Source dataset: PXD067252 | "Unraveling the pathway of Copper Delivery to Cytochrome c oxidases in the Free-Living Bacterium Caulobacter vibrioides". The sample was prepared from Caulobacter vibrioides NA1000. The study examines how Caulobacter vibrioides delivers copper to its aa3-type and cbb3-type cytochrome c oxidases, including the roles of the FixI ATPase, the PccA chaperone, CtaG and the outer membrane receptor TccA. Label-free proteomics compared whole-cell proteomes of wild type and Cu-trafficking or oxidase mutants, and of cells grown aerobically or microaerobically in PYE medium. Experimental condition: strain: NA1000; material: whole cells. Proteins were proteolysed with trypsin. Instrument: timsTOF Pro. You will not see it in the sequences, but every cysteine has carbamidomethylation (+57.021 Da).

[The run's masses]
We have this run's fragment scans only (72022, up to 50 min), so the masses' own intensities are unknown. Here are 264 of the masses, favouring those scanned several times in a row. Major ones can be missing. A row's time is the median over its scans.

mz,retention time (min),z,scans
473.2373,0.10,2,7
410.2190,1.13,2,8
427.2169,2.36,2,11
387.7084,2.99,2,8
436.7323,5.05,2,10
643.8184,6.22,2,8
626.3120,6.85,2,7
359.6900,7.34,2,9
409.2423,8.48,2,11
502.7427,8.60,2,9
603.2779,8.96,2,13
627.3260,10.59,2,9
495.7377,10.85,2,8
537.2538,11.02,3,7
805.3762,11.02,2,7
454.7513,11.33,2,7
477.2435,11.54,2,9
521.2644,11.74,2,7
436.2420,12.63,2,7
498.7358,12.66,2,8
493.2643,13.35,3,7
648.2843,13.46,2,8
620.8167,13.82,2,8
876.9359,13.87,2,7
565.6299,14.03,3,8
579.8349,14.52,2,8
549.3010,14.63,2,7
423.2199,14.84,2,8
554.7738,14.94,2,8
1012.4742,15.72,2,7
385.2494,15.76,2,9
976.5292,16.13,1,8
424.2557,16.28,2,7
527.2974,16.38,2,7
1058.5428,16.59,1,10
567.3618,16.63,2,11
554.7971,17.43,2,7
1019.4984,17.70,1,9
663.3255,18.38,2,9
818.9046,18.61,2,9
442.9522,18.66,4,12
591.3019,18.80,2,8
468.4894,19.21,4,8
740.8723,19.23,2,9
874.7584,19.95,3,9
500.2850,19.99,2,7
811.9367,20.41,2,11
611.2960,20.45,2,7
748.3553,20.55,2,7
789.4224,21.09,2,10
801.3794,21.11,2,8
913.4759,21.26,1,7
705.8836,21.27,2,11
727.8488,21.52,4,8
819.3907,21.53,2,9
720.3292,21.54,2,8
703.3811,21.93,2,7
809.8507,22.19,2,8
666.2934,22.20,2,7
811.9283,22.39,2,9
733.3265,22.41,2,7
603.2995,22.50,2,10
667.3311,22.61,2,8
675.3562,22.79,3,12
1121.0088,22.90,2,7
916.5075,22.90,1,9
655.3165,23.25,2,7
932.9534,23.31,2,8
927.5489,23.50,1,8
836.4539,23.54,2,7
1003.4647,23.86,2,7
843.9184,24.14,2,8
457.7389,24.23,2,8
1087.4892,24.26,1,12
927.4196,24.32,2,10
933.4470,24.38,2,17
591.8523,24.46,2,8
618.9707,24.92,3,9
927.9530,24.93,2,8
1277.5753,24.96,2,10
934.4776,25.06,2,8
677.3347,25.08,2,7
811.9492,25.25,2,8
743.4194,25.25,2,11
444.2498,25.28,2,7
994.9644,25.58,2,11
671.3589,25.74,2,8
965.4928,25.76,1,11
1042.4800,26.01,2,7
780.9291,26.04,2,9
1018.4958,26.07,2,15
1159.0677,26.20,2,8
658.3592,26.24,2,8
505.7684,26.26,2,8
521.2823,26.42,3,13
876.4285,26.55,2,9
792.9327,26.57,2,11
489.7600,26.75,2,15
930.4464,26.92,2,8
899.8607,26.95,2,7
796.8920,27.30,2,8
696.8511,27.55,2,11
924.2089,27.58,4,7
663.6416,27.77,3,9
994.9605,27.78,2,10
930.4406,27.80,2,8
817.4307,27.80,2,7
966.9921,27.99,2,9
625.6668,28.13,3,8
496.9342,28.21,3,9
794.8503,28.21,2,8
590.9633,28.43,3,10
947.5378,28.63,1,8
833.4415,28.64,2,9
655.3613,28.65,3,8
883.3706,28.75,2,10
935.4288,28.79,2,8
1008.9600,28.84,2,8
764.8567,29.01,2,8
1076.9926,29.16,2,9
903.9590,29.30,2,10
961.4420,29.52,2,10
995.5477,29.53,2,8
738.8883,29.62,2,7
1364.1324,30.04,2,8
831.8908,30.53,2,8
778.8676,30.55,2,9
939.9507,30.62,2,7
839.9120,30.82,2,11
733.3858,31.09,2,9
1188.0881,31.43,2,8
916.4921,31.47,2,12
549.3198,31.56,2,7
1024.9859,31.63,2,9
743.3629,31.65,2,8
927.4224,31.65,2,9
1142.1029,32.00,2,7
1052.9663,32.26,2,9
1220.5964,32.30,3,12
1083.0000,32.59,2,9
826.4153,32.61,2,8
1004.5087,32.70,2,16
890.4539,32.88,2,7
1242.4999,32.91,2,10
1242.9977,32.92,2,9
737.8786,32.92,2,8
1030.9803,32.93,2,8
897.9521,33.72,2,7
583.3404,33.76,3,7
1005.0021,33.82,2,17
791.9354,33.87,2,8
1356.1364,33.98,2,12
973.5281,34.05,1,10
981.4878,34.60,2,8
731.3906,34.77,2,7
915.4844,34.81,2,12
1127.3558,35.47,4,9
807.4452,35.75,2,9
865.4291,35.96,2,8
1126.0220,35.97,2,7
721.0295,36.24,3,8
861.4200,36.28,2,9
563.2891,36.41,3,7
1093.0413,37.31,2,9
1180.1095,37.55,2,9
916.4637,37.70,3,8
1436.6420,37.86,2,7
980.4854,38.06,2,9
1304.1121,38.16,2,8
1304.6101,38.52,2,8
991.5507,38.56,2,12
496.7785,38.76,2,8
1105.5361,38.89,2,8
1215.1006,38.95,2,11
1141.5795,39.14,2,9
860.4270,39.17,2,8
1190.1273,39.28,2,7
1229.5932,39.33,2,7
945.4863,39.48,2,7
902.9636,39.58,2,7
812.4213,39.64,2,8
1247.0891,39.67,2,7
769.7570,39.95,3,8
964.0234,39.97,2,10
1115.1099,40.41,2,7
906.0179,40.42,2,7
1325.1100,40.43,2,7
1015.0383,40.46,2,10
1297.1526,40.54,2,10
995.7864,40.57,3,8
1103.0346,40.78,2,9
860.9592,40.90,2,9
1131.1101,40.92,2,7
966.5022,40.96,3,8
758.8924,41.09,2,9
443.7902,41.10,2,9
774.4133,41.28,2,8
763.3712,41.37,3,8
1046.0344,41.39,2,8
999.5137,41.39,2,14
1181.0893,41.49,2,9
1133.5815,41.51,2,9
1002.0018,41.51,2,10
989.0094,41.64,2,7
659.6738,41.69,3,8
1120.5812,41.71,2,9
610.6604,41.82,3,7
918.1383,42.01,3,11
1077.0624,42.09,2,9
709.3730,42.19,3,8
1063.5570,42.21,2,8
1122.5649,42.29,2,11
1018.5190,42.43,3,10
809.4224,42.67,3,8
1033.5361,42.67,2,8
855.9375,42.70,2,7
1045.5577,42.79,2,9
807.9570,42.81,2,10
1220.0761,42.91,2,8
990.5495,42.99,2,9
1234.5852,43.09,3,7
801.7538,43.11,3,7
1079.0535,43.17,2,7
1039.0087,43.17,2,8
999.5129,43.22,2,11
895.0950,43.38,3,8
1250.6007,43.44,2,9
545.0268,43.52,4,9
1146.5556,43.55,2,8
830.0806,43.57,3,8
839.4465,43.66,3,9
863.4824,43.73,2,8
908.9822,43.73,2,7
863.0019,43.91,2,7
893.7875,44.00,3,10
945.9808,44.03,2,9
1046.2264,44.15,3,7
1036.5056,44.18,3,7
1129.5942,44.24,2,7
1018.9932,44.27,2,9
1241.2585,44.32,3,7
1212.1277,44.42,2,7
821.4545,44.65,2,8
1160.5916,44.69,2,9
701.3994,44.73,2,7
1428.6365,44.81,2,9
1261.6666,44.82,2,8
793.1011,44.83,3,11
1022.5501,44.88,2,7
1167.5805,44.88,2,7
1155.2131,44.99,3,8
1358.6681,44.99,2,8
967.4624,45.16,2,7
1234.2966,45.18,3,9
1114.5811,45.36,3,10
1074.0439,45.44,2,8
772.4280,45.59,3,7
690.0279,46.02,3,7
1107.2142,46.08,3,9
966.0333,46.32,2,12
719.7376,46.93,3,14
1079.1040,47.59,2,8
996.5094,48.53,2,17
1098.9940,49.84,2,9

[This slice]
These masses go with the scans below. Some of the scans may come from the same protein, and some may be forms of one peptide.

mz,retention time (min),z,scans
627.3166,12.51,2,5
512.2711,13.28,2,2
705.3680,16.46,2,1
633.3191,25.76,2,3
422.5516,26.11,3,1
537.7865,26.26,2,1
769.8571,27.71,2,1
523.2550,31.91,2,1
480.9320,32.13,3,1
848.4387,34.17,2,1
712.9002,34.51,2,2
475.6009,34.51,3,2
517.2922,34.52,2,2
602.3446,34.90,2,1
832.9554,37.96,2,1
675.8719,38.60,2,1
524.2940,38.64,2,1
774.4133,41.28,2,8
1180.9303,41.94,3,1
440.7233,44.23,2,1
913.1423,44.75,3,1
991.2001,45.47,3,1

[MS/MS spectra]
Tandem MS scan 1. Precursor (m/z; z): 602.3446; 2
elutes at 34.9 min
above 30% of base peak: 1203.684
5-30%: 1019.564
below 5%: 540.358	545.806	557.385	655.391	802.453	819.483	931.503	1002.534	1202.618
Likeliest peptide: LAAEFDLIRR - fairly confident
Fragment matches: {"y(4)-NH3": 540.358, "y(9)^2": 545.806, "y(4)": 557.385, "y(5)-NH3": 655.391, "y(6)-NH3": 802.453, "y(6)": 819.483, "y(7)-NH3": 931.503, "y(8)-NH3": 1002.534, "y(8)": 1019.564, "p": 1203.684}

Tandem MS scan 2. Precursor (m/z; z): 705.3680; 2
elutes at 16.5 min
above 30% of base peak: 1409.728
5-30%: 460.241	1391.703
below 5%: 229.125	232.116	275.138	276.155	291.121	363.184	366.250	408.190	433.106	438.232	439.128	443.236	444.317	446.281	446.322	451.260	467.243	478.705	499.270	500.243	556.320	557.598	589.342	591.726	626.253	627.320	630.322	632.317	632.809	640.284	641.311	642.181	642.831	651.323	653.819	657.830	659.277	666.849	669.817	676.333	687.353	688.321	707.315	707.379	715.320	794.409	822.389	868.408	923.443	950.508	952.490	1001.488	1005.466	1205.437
Likeliest peptide: RHVHYEKPSEK - fairly confident
Fragment matches: {"y(2)": 276.155, "y(3)": 363.184, "y(4)": 460.241, "b(7)-NH3^2": 467.243, "y(8)-H2O^2": 500.243, "y(10)^2": 627.320, "b(10)^2": 632.317, "b(5)-NH3": 676.333, "a(6)": 794.409, "b(6)": 822.389, "b(7)": 950.508, "p": 1409.728}

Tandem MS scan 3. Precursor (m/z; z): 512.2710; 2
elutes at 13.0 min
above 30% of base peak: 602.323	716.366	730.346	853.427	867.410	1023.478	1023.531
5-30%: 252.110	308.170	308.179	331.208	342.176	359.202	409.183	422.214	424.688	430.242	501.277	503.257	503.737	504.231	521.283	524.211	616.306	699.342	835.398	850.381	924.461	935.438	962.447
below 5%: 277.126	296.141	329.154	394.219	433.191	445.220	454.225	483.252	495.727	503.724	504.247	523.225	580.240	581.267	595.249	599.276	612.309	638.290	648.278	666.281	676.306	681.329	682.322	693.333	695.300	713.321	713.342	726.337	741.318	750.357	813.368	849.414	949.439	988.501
Likeliest peptide: VAHNVGDGVR - confident
Fragment matches: {"internal HN": 252.110, "b(3)": 308.170, "y(3)": 331.208, "a(4)": 394.219, "b(4)": 422.214, "y(9)-NH3^2": 454.225, "y(5)": 503.257, "b(5)": 521.283, "y(6)": 602.323, "b(7)-NH3": 676.306, "b(7)": 693.333, "y(7)-NH3": 699.342, "y(7)": 716.366, "b(8)": 750.357, "b(9)": 849.414, "y(8)": 853.427, "y(9)": 924.461, "p": 1023.531}

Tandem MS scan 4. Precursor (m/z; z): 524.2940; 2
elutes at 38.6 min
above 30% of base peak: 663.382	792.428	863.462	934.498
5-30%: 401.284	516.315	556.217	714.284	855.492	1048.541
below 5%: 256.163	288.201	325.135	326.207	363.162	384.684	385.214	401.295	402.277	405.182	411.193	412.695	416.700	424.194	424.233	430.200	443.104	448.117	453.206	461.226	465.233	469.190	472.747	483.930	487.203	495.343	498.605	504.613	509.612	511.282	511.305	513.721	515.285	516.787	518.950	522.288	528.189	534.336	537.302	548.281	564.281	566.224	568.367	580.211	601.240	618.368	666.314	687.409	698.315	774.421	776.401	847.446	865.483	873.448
Compared with scan 1, this peptide measures about 156.10 Da lighter. Moved by the same mass: that scan's y(4) to 401.284 (y(3) here), y(6) to 663.382 (y(5) here), y(8) to 863.462 (y(7) here).
Likeliest peptide: LAAEFDLIR - confident
Fragment matches: {"b(3)": 256.163, "y(2)": 288.201, "b(4)": 385.214, "y(3)": 401.284, "p-H2O^2": 515.285, "y(4)": 516.315, "y(5)": 663.382, "y(6)-H2O": 774.421, "y(6)": 792.428, "y(7)": 863.462, "y(8)": 934.498}

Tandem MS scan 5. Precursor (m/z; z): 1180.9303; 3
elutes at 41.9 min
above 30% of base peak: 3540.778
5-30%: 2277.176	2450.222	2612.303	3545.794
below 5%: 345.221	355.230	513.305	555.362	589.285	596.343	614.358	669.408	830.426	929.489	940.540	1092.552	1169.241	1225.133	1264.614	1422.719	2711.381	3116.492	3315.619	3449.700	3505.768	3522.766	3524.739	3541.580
Likeliest peptide: ILQASTSEVYGDPTIHPQVESYWGNVNPIGLR - fairly confident
Fragment matches: {"y(3)": 345.221, "b(3)": 355.230, "b(5)": 513.305, "y(5)": 555.362, "b(6)-H2O": 596.343, "b(6)": 614.358, "y(6)": 669.408, "b(8)": 830.426, "b(9)": 929.489, "b(10)": 1092.552, "y(22)^2": 1225.133, "b(12)": 1264.614, "y(20)": 2277.176, "y(23)": 2612.303, "y(24)": 2711.381, "p": 3540.778}

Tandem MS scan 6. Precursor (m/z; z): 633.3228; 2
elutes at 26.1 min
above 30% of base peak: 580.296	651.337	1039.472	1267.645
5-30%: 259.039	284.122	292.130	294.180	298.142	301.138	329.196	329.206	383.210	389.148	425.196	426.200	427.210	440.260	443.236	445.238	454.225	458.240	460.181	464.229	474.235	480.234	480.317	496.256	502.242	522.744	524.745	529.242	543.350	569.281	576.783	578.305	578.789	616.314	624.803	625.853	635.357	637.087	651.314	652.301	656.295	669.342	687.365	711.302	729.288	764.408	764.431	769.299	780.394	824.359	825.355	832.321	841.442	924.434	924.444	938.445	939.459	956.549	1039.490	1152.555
Likeliest peptide: LLDCLAHNPGR - confident
Fragment matches: {"y(3)": 329.196, "internal LDC": 389.148, "y(4)": 443.236, "y(10)^2": 576.783, "y(5)": 580.296, "p-NH3^2": 624.803, "y(6)": 651.337, "y(7)": 764.408, "y(8)": 924.444, "y(9)": 1039.472, "y(10)": 1152.555}

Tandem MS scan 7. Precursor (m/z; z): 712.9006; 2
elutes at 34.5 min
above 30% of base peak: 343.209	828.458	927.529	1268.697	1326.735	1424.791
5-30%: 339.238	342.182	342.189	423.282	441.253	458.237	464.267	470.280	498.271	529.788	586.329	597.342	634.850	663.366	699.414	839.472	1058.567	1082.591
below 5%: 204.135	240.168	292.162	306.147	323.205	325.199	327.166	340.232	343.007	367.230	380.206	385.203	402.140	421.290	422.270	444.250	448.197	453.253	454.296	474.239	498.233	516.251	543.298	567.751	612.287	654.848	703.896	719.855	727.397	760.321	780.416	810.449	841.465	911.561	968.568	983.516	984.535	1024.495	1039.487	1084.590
Likeliest peptide: VGPLMVEIKDPAR - confident
Fragment matches: {"y(3)-H2O": 325.199, "a(4)": 339.238, "internal PLM": 342.182, "y(3)": 343.209, "b(4)": 367.230, "internal PLMV": 441.253, "y(4)": 458.237, "y(8)^2": 464.267, "a(5)": 470.280, "b(5)": 498.271, "y(9)^2": 529.788, "y(5)": 586.329, "b(6)": 597.342, "y(11)^2": 634.850, "y(12)-NH3^2": 654.848, "y(12)^2": 663.366, "y(6)": 699.414, "p-H2O^2": 703.896, "y(7)-H2O": 810.449, "y(7)": 828.458, "b(8)": 839.472, "y(8)": 927.529, "y(9)": 1058.567, "b(10)": 1082.591, "y(11)": 1268.697, "p": 1424.791}

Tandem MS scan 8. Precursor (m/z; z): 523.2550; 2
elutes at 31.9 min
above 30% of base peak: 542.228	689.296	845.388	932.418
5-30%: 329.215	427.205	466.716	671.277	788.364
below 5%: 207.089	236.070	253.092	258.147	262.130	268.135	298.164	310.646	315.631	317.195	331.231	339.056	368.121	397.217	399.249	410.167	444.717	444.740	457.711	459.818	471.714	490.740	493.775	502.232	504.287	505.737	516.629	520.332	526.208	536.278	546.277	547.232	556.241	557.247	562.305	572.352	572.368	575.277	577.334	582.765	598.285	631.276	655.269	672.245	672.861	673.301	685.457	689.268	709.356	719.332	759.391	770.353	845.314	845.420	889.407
Likeliest peptide: LSGVFDHDR - confident
Fragment matches: {"internal DH": 253.092, "b(3)": 258.147, "internal DHD": 368.121, "y(3)": 427.205, "y(8)-H2O^2": 457.711, "y(8)^2": 466.716, "b(5)": 504.287, "y(4)": 542.228, "y(5)-H2O": 671.277, "y(5)": 689.296, "y(6)-H2O": 770.353, "y(6)": 788.364, "y(7)": 845.388, "y(8)": 932.418}

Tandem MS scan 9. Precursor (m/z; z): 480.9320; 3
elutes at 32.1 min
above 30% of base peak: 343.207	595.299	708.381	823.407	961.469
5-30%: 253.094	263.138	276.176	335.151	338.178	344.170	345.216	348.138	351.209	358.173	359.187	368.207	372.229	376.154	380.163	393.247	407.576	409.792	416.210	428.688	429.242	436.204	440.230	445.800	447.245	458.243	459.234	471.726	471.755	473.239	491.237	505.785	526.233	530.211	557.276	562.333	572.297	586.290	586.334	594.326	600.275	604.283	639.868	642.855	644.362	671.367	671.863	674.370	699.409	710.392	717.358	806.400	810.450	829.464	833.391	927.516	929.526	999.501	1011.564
Relative to scan 7, this peptide measures about 15.99 Da heavier. The peaks in common include scan 7's y(3), y(4), y(5), y(6) and y(8). Shifted by that mass, divided by the ion's charge: scan 7's y(11)^2 to 642.855, y(12)^2 to 671.367.
Likeliest peptide: VGPLM[+15.9949]VEIKDPAR - confident
Fragment matches: {"y(3)": 343.207, "y(4)-H2O": 440.230, "y(4)": 458.243, "y(5)": 586.334, "y(10)^2": 594.326, "y(11)^2": 642.855, "y(12)^2": 671.367, "y(6)": 699.409, "y(7)-H2O": 810.450, "y(8)": 927.516}

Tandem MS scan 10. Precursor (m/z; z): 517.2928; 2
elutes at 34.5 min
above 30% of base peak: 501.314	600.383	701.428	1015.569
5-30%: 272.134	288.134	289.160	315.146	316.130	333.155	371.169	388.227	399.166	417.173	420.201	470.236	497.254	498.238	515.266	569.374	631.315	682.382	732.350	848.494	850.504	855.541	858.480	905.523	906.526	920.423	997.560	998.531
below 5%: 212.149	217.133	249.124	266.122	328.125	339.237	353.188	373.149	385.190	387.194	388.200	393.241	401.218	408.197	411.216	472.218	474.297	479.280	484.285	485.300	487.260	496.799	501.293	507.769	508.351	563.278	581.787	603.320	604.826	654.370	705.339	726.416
Likeliest peptide: QGFTVLVNR - confident
Fragment matches: {"internal FT": 249.124, "y(2)-NH3": 272.134, "y(2)": 289.160, "b(3)-H2O": 315.146, "b(3)-NH3": 316.130, "b(3)": 333.155, "y(3)": 388.227, "b(4)-NH3": 417.173, "y(4)-NH3": 484.285, "y(4)": 501.314, "b(5)-H2O": 515.266, "y(5)": 600.383, "y(6)": 701.428, "y(7)": 848.494, "y(8)": 905.523, "y(8) M+1": 906.526}

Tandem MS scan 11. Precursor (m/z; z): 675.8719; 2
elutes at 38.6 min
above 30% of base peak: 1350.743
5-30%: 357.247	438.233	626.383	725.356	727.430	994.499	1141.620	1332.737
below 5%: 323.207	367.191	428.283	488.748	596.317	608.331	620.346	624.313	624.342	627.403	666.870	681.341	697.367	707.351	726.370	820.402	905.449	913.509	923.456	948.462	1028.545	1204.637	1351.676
Likeliest peptide: no confident match

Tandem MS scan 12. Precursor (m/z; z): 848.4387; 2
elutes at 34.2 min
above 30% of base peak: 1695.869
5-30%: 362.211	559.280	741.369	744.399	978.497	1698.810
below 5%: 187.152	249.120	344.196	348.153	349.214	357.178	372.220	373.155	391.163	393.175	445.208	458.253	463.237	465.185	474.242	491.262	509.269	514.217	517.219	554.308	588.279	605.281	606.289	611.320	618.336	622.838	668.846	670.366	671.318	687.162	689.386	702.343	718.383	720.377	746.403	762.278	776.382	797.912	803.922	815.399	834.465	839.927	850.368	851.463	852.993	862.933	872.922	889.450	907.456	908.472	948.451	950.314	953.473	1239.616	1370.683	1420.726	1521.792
Likeliest peptide: TLFENIAYGKPDATR - confident
Fragment matches: {"b(3)-H2O": 344.196, "internal ENI": 357.178, "b(3)": 362.211, "y(4)-NH3": 445.208, "y(5)": 559.280, "b(5)": 605.281, "b(13)-NH3^2": 702.343, "b(6)": 718.383, "y(13)^2": 741.369, "y(7)": 744.399, "y(14)^2": 797.912, "p-NH3^2": 839.927, "y(8)-H2O": 889.450, "y(8)": 907.456, "y(9)": 978.497, "b(13)": 1420.726, "p": 1695.869}

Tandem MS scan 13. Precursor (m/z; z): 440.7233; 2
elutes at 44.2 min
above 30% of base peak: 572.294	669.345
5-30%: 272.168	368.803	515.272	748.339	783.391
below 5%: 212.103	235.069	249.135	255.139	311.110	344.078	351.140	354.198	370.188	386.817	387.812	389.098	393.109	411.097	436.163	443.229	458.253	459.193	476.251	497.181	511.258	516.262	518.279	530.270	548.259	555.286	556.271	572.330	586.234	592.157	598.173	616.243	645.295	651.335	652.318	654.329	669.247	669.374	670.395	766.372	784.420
Likeliest peptide: PNPGGWPR - confident
Fragment matches: {"b(2)": 212.103, "y(2)": 272.168, "y(3)": 458.253, "y(4)": 515.272, "y(5)": 572.294, "y(6)-NH3": 652.318, "y(6)": 669.345, "y(7)-NH3": 766.372, "y(7)": 783.391}

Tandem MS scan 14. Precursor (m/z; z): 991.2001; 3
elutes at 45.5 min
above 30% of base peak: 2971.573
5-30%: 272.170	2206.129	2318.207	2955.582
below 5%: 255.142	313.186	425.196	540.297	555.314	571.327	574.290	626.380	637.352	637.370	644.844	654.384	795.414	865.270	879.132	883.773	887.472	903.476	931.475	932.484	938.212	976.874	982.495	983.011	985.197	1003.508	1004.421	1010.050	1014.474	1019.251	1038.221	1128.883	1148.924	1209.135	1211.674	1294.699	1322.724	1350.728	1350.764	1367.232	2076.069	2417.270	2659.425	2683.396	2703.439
Likeliest peptide: QLAELVLELTGSQSTIVHRPLPSDDPR - fairly confident
Fragment matches: {"y(2)-NH3": 255.142, "y(2)": 272.170, "b(3)": 313.186, "b(4)-NH3": 425.196, "b(5)": 555.314, "b(6)-NH3": 637.352, "y(11)^2": 644.844, "b(6)": 654.384, "y(14)^2": 795.414, "y(17)^2": 931.475, "p-H2O^3": 985.197, "y(22)^2": 1209.135, "b(25)^2": 1350.728, "y(19)": 2076.069, "y(21)": 2318.207, "y(22)": 2417.270, "y(24)": 2659.425, "b(25)-NH3": 2683.396, "p": 2971.573}

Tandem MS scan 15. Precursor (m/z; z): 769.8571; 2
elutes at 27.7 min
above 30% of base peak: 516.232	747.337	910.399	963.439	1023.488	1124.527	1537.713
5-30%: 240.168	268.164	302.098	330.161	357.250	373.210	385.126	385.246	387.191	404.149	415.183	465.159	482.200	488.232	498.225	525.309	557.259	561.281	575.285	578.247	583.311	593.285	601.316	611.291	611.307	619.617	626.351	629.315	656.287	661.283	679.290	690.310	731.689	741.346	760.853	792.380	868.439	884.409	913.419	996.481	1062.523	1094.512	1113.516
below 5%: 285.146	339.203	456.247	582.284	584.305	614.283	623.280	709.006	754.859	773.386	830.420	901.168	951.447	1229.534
Likeliest peptide: GEDITLYGDGNQTR - confident
Fragment matches: {"b(3)": 302.098, "y(3)-NH3": 387.191, "b(4)": 415.183, "a(5)": 488.232, "b(5)-H2O": 498.225, "b(5)": 516.232, "y(5)": 575.285, "a(6)": 601.316, "b(6)-H2O": 611.307, "b(6)": 629.315, "y(6)": 690.310, "y(13)^2": 741.346, "y(7)": 747.337, "p-H2O^2": 760.853, "b(7)": 792.380, "y(8)": 910.399, "y(9)": 1023.488, "y(10)": 1124.527}

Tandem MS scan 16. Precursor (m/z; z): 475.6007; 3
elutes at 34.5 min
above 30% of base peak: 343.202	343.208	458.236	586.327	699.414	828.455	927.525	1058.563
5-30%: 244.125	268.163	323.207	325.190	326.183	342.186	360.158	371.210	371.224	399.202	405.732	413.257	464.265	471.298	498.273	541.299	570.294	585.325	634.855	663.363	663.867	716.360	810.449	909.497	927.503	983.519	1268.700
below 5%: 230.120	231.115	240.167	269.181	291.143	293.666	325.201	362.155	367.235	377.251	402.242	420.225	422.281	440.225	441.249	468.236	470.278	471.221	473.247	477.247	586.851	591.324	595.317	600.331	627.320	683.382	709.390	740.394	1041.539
Same neutral mass as scan 7, in a different charge state and at about the same time. Recurring here: that scan's y(6), y(7), y(8), y(8)^2, y(9), y(11), y(11)^2 and y(12)^2.
Likeliest peptide: VGPLMVEIKDPAR - confident
Fragment matches: {"internal MV": 231.115, "internal GPL": 268.163, "y(5)^2": 293.666, "y(3)-NH3": 326.183, "internal PLM": 342.186, "y(3)": 343.208, "internal MVE": 360.158, "b(4)": 367.235, "internal GPLM": 399.202, "y(4)-H2O": 440.225, "internal PLMV": 441.249, "y(4)": 458.236, "y(8)^2": 464.265, "a(5)": 470.278, "b(5)": 498.273, "internal PLMVE": 570.294, "y(5)": 586.327, "y(11)^2": 634.855, "y(12)^2": 663.363, "y(12)^2 M+1": 663.867, "internal PLMVEI": 683.382, "y(6)": 699.414, "y(7)-H2O": 810.449, "y(7)": 828.455, "y(8)": 927.525, "y(9)-NH3": 1041.539, "y(9)": 1058.563, "y(11)": 1268.700}

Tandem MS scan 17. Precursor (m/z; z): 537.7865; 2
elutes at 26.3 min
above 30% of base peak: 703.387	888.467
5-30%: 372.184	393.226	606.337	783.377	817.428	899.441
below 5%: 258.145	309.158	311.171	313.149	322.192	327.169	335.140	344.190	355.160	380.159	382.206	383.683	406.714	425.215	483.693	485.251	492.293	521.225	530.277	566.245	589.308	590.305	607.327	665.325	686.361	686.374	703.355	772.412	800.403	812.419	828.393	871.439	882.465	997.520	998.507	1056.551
Likeliest peptide: unassigned

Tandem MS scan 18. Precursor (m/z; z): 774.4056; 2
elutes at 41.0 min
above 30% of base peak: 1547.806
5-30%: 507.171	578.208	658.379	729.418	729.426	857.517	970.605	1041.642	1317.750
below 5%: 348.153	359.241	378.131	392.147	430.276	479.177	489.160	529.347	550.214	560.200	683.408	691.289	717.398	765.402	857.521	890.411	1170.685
Likeliest peptide: DDFEALKAEVAALR - confident
Fragment matches: {"internal FEA": 348.153, "y(3)": 359.241, "b(3)": 378.131, "internal DFE": 392.147, "y(4)": 430.276, "a(4)": 479.177, "b(4)-H2O": 489.160, "b(4)": 507.171, "y(5)": 529.347, "a(5)": 550.214, "b(5)-H2O": 560.200, "b(5)": 578.208, "b(6)": 691.289, "y(7)": 729.426, "p-H2O^2": 765.402, "y(8)": 857.521, "y(9)": 970.605, "y(10)": 1041.642, "y(11)": 1170.685, "y(12)": 1317.750, "p": 1547.806}

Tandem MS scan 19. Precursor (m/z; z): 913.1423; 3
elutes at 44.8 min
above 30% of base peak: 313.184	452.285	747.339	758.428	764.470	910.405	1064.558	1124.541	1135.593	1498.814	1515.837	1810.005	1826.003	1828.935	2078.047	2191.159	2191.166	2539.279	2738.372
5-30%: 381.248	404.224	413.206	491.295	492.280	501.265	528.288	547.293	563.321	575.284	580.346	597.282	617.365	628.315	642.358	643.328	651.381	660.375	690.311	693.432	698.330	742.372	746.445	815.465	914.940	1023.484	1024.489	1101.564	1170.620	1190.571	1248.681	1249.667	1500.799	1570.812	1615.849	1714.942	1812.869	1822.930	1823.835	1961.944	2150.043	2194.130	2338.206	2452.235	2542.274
Against scan 15, the neutral mass is about 1198.71 Da heavier. The peaks in common include that scan's y(5), y(6), y(7), y(8), y(9) and y(10). Moved by the same mass: scan 15's b(3) to 1500.799 (b(14) here), b(5) to 1714.942 (b(16) here).
Likeliest peptide: VVSNFIVQALKGEDITLYGDGNQTR - confident
Fragment matches: {"y(3)": 404.224, "b(5)": 547.293, "y(5)": 575.284, "b(6)-H2O": 642.358, "b(6)": 660.375, "y(6)": 690.311, "y(7)": 747.339, "y(8)": 910.405, "y(9)": 1023.484, "y(9) M+1": 1024.489, "b(21)-H2O^2": 1101.564, "y(10)": 1124.541, "b(14)": 1500.799, "b(16)": 1714.942, "b(17)-H2O": 1810.005, "y(18)-NH3": 1961.944, "y(19)": 2078.047, "y(20)": 2191.159, "y(21)": 2338.206, "y(22)": 2452.235, "y(23)": 2539.279}

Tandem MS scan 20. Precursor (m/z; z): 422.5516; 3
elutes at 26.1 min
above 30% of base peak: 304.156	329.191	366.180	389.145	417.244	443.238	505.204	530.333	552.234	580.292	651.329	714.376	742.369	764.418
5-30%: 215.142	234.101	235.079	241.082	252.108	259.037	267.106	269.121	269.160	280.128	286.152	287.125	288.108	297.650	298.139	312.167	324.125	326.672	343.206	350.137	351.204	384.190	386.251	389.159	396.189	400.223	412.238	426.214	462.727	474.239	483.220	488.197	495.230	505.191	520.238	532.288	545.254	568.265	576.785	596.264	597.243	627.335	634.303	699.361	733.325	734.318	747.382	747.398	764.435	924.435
Same neutral mass as scan 6, at another charge and at about the same time. Shared peaks include scan 6's y(3), y(4), y(5), y(6), y(7), y(8) and y(10)^2.
Likeliest peptide: LLDCLAHNPGR - confident
Fragment matches: {"internal NPG": 269.121, "y(3)-NH3": 312.167, "y(3)": 329.191, "internal LDC": 389.145, "y(4)-NH3": 426.214, "y(4)": 443.238, "y(8)^2": 462.727, "y(9)^2": 520.238, "y(10)-NH3^2": 568.265, "y(10)^2": 576.785, "y(5)": 580.292, "y(6)-NH3": 634.303, "y(6)": 651.329, "y(7)-NH3": 747.382, "y(7)": 764.418, "y(8)": 924.435}

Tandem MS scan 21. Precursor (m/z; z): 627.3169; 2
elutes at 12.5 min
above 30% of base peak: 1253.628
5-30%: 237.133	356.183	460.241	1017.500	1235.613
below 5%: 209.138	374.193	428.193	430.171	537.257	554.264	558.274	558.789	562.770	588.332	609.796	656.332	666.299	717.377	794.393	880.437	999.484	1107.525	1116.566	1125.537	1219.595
Relative to scan 2, the neutral mass is about 156.10 Da lighter. The peaks in common include scan 2's y(4). Shifted by that mass, divided by the ion's charge: scan 2's b(6) to 666.299 (b(5) here), b(7) to 794.393 (b(6) here), b(10)^2 to 554.264 (b(9)^2 here).
Likeliest peptide: HVHYEKPSEK - confident
Fragment matches: {"a(2)": 209.138, "b(2)": 237.133, "b(3)-H2O": 356.183, "b(3)": 374.193, "internal HYE": 430.171, "y(4)": 460.241, "b(4)": 537.257, "b(9)^2": 554.264, "y(9)^2": 558.789, "y(5)": 588.332, "b(5)": 666.299, "y(6)": 717.377, "b(6)": 794.393, "y(7)": 880.437, "y(8)-H2O": 999.484, "y(8)": 1017.500, "b(9)": 1107.525, "y(9)": 1116.566, "p": 1253.628}

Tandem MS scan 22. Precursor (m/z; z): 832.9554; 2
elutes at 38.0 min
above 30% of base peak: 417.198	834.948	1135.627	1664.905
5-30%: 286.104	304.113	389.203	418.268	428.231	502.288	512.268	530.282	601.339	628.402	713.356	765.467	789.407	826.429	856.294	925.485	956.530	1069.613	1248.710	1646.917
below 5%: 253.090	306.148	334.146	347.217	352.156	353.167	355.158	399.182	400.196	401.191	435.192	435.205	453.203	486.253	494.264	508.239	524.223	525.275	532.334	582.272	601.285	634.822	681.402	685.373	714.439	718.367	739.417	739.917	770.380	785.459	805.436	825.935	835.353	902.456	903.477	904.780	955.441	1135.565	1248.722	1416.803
Likeliest peptide: TSDLIPLCHPLALSK - confident
Fragment matches: {"b(3)-H2O": 286.104, "b(3)": 304.113, "a(4)": 389.203, "b(4)-H2O": 399.182, "b(4)": 417.198, "y(4)": 418.268, "a(5)": 502.288, "b(5)-H2O": 512.268, "b(5)": 530.282, "y(6)": 628.402, "y(12)^2": 681.402, "internal PLCHPL": 718.367, "y(7)": 765.467, "y(8)": 925.485, "y(10)": 1135.627, "y(11)": 1248.710, "p": 1664.905}

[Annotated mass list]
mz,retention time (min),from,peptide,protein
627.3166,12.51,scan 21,HVHYEKPSEK,rpsU
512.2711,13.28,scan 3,VAHNVGDGVR,DUF1287 domain-containing protein (A0A0H3C837)
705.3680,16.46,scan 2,RHVHYEKPSEK,rpsU
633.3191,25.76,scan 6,LLDCLAHNPGR,Two-component response regulator (A0A0H3C740)
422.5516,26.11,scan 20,LLDCLAHNPGR,Two-component response regulator (A0A0H3C740)
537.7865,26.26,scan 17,unknown,-
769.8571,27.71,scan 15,GEDITLYGDGNQTR,"dTDP-glucose 4,6-dehydratase (A0A0H3C7D3)"
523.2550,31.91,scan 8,LSGVFDHDR,SURF1-like protein (A0A0H3CAG2)
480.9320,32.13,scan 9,VGPLM[+15.9949]VEIKDPAR,"ABC-type transporter, permease component (A0A0H3C964)"
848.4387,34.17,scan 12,TLFENIAYGKPDATR,"ABC transporter, HlyB/MsbA family (Q9A2Y6)"
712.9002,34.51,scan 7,VGPLMVEIKDPAR,"ABC-type transporter, permease component (A0A0H3C964)"
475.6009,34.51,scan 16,VGPLMVEIKDPAR,"ABC-type transporter, permease component (A0A0H3C964)"
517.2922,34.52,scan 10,QGFTVLVNR,SURF1-like protein (A0A0H3CAG2)
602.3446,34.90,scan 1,LAAEFDLIRR,BMFP membrane fusogenic protein (A0A0H3C618)
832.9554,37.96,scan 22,TSDLIPLCHPLALSK,moaC
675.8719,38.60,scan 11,unknown,-
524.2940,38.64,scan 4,LAAEFDLIR,BMFP membrane fusogenic protein (A0A0H3C618)
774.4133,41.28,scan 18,DDFEALKAEVAALR,BMFP membrane fusogenic protein (A0A0H3C618)
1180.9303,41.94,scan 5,ILQASTSEVYGDPTIHPQVESYWGNVNPIGLR,"dTDP-glucose 4,6-dehydratase (A0A0H3C7D3)"
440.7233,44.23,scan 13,PNPGGWPR,SURF1-like protein (A0A0H3CAG2)
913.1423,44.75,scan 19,VVSNFIVQALKGEDITLYGDGNQTR,"dTDP-glucose 4,6-dehydratase (A0A0H3C7D3)"
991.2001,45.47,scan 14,QLAELVLELTGSQSTIVHRPLPSDDPR,"dTDP-glucose 4,6-dehydratase (A0A0H3C7D3)"

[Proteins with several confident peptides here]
- Scans 1, 4 and 18: 3 peptides of BMFP membrane fusogenic protein (CCNA_00526, A0A0H3C618). These scans cover residues 40-63 of its 85 residues.
- Scans 2 and 21: 2 peptides of Small ribosomal subunit protein bS21 (rpsU, Q9A3A7). These scans cover residues 43-53 of its 87 residues.
- Scans 5, 14, 15 and 19: 4 peptides of dTDP-glucose 4,6-dehydratase (CCNA_01204, A0A0H3C7D3). These scans cover residues 112-143, 188-212 and 250-276 of its 315 residues.
- Scans 8, 10 and 13: 3 peptides of SURF1-like protein (CCNA_01847, A0A0H3CAG2). These scans cover residues 76-84, 108-116 and 192-199 of its 245 residues.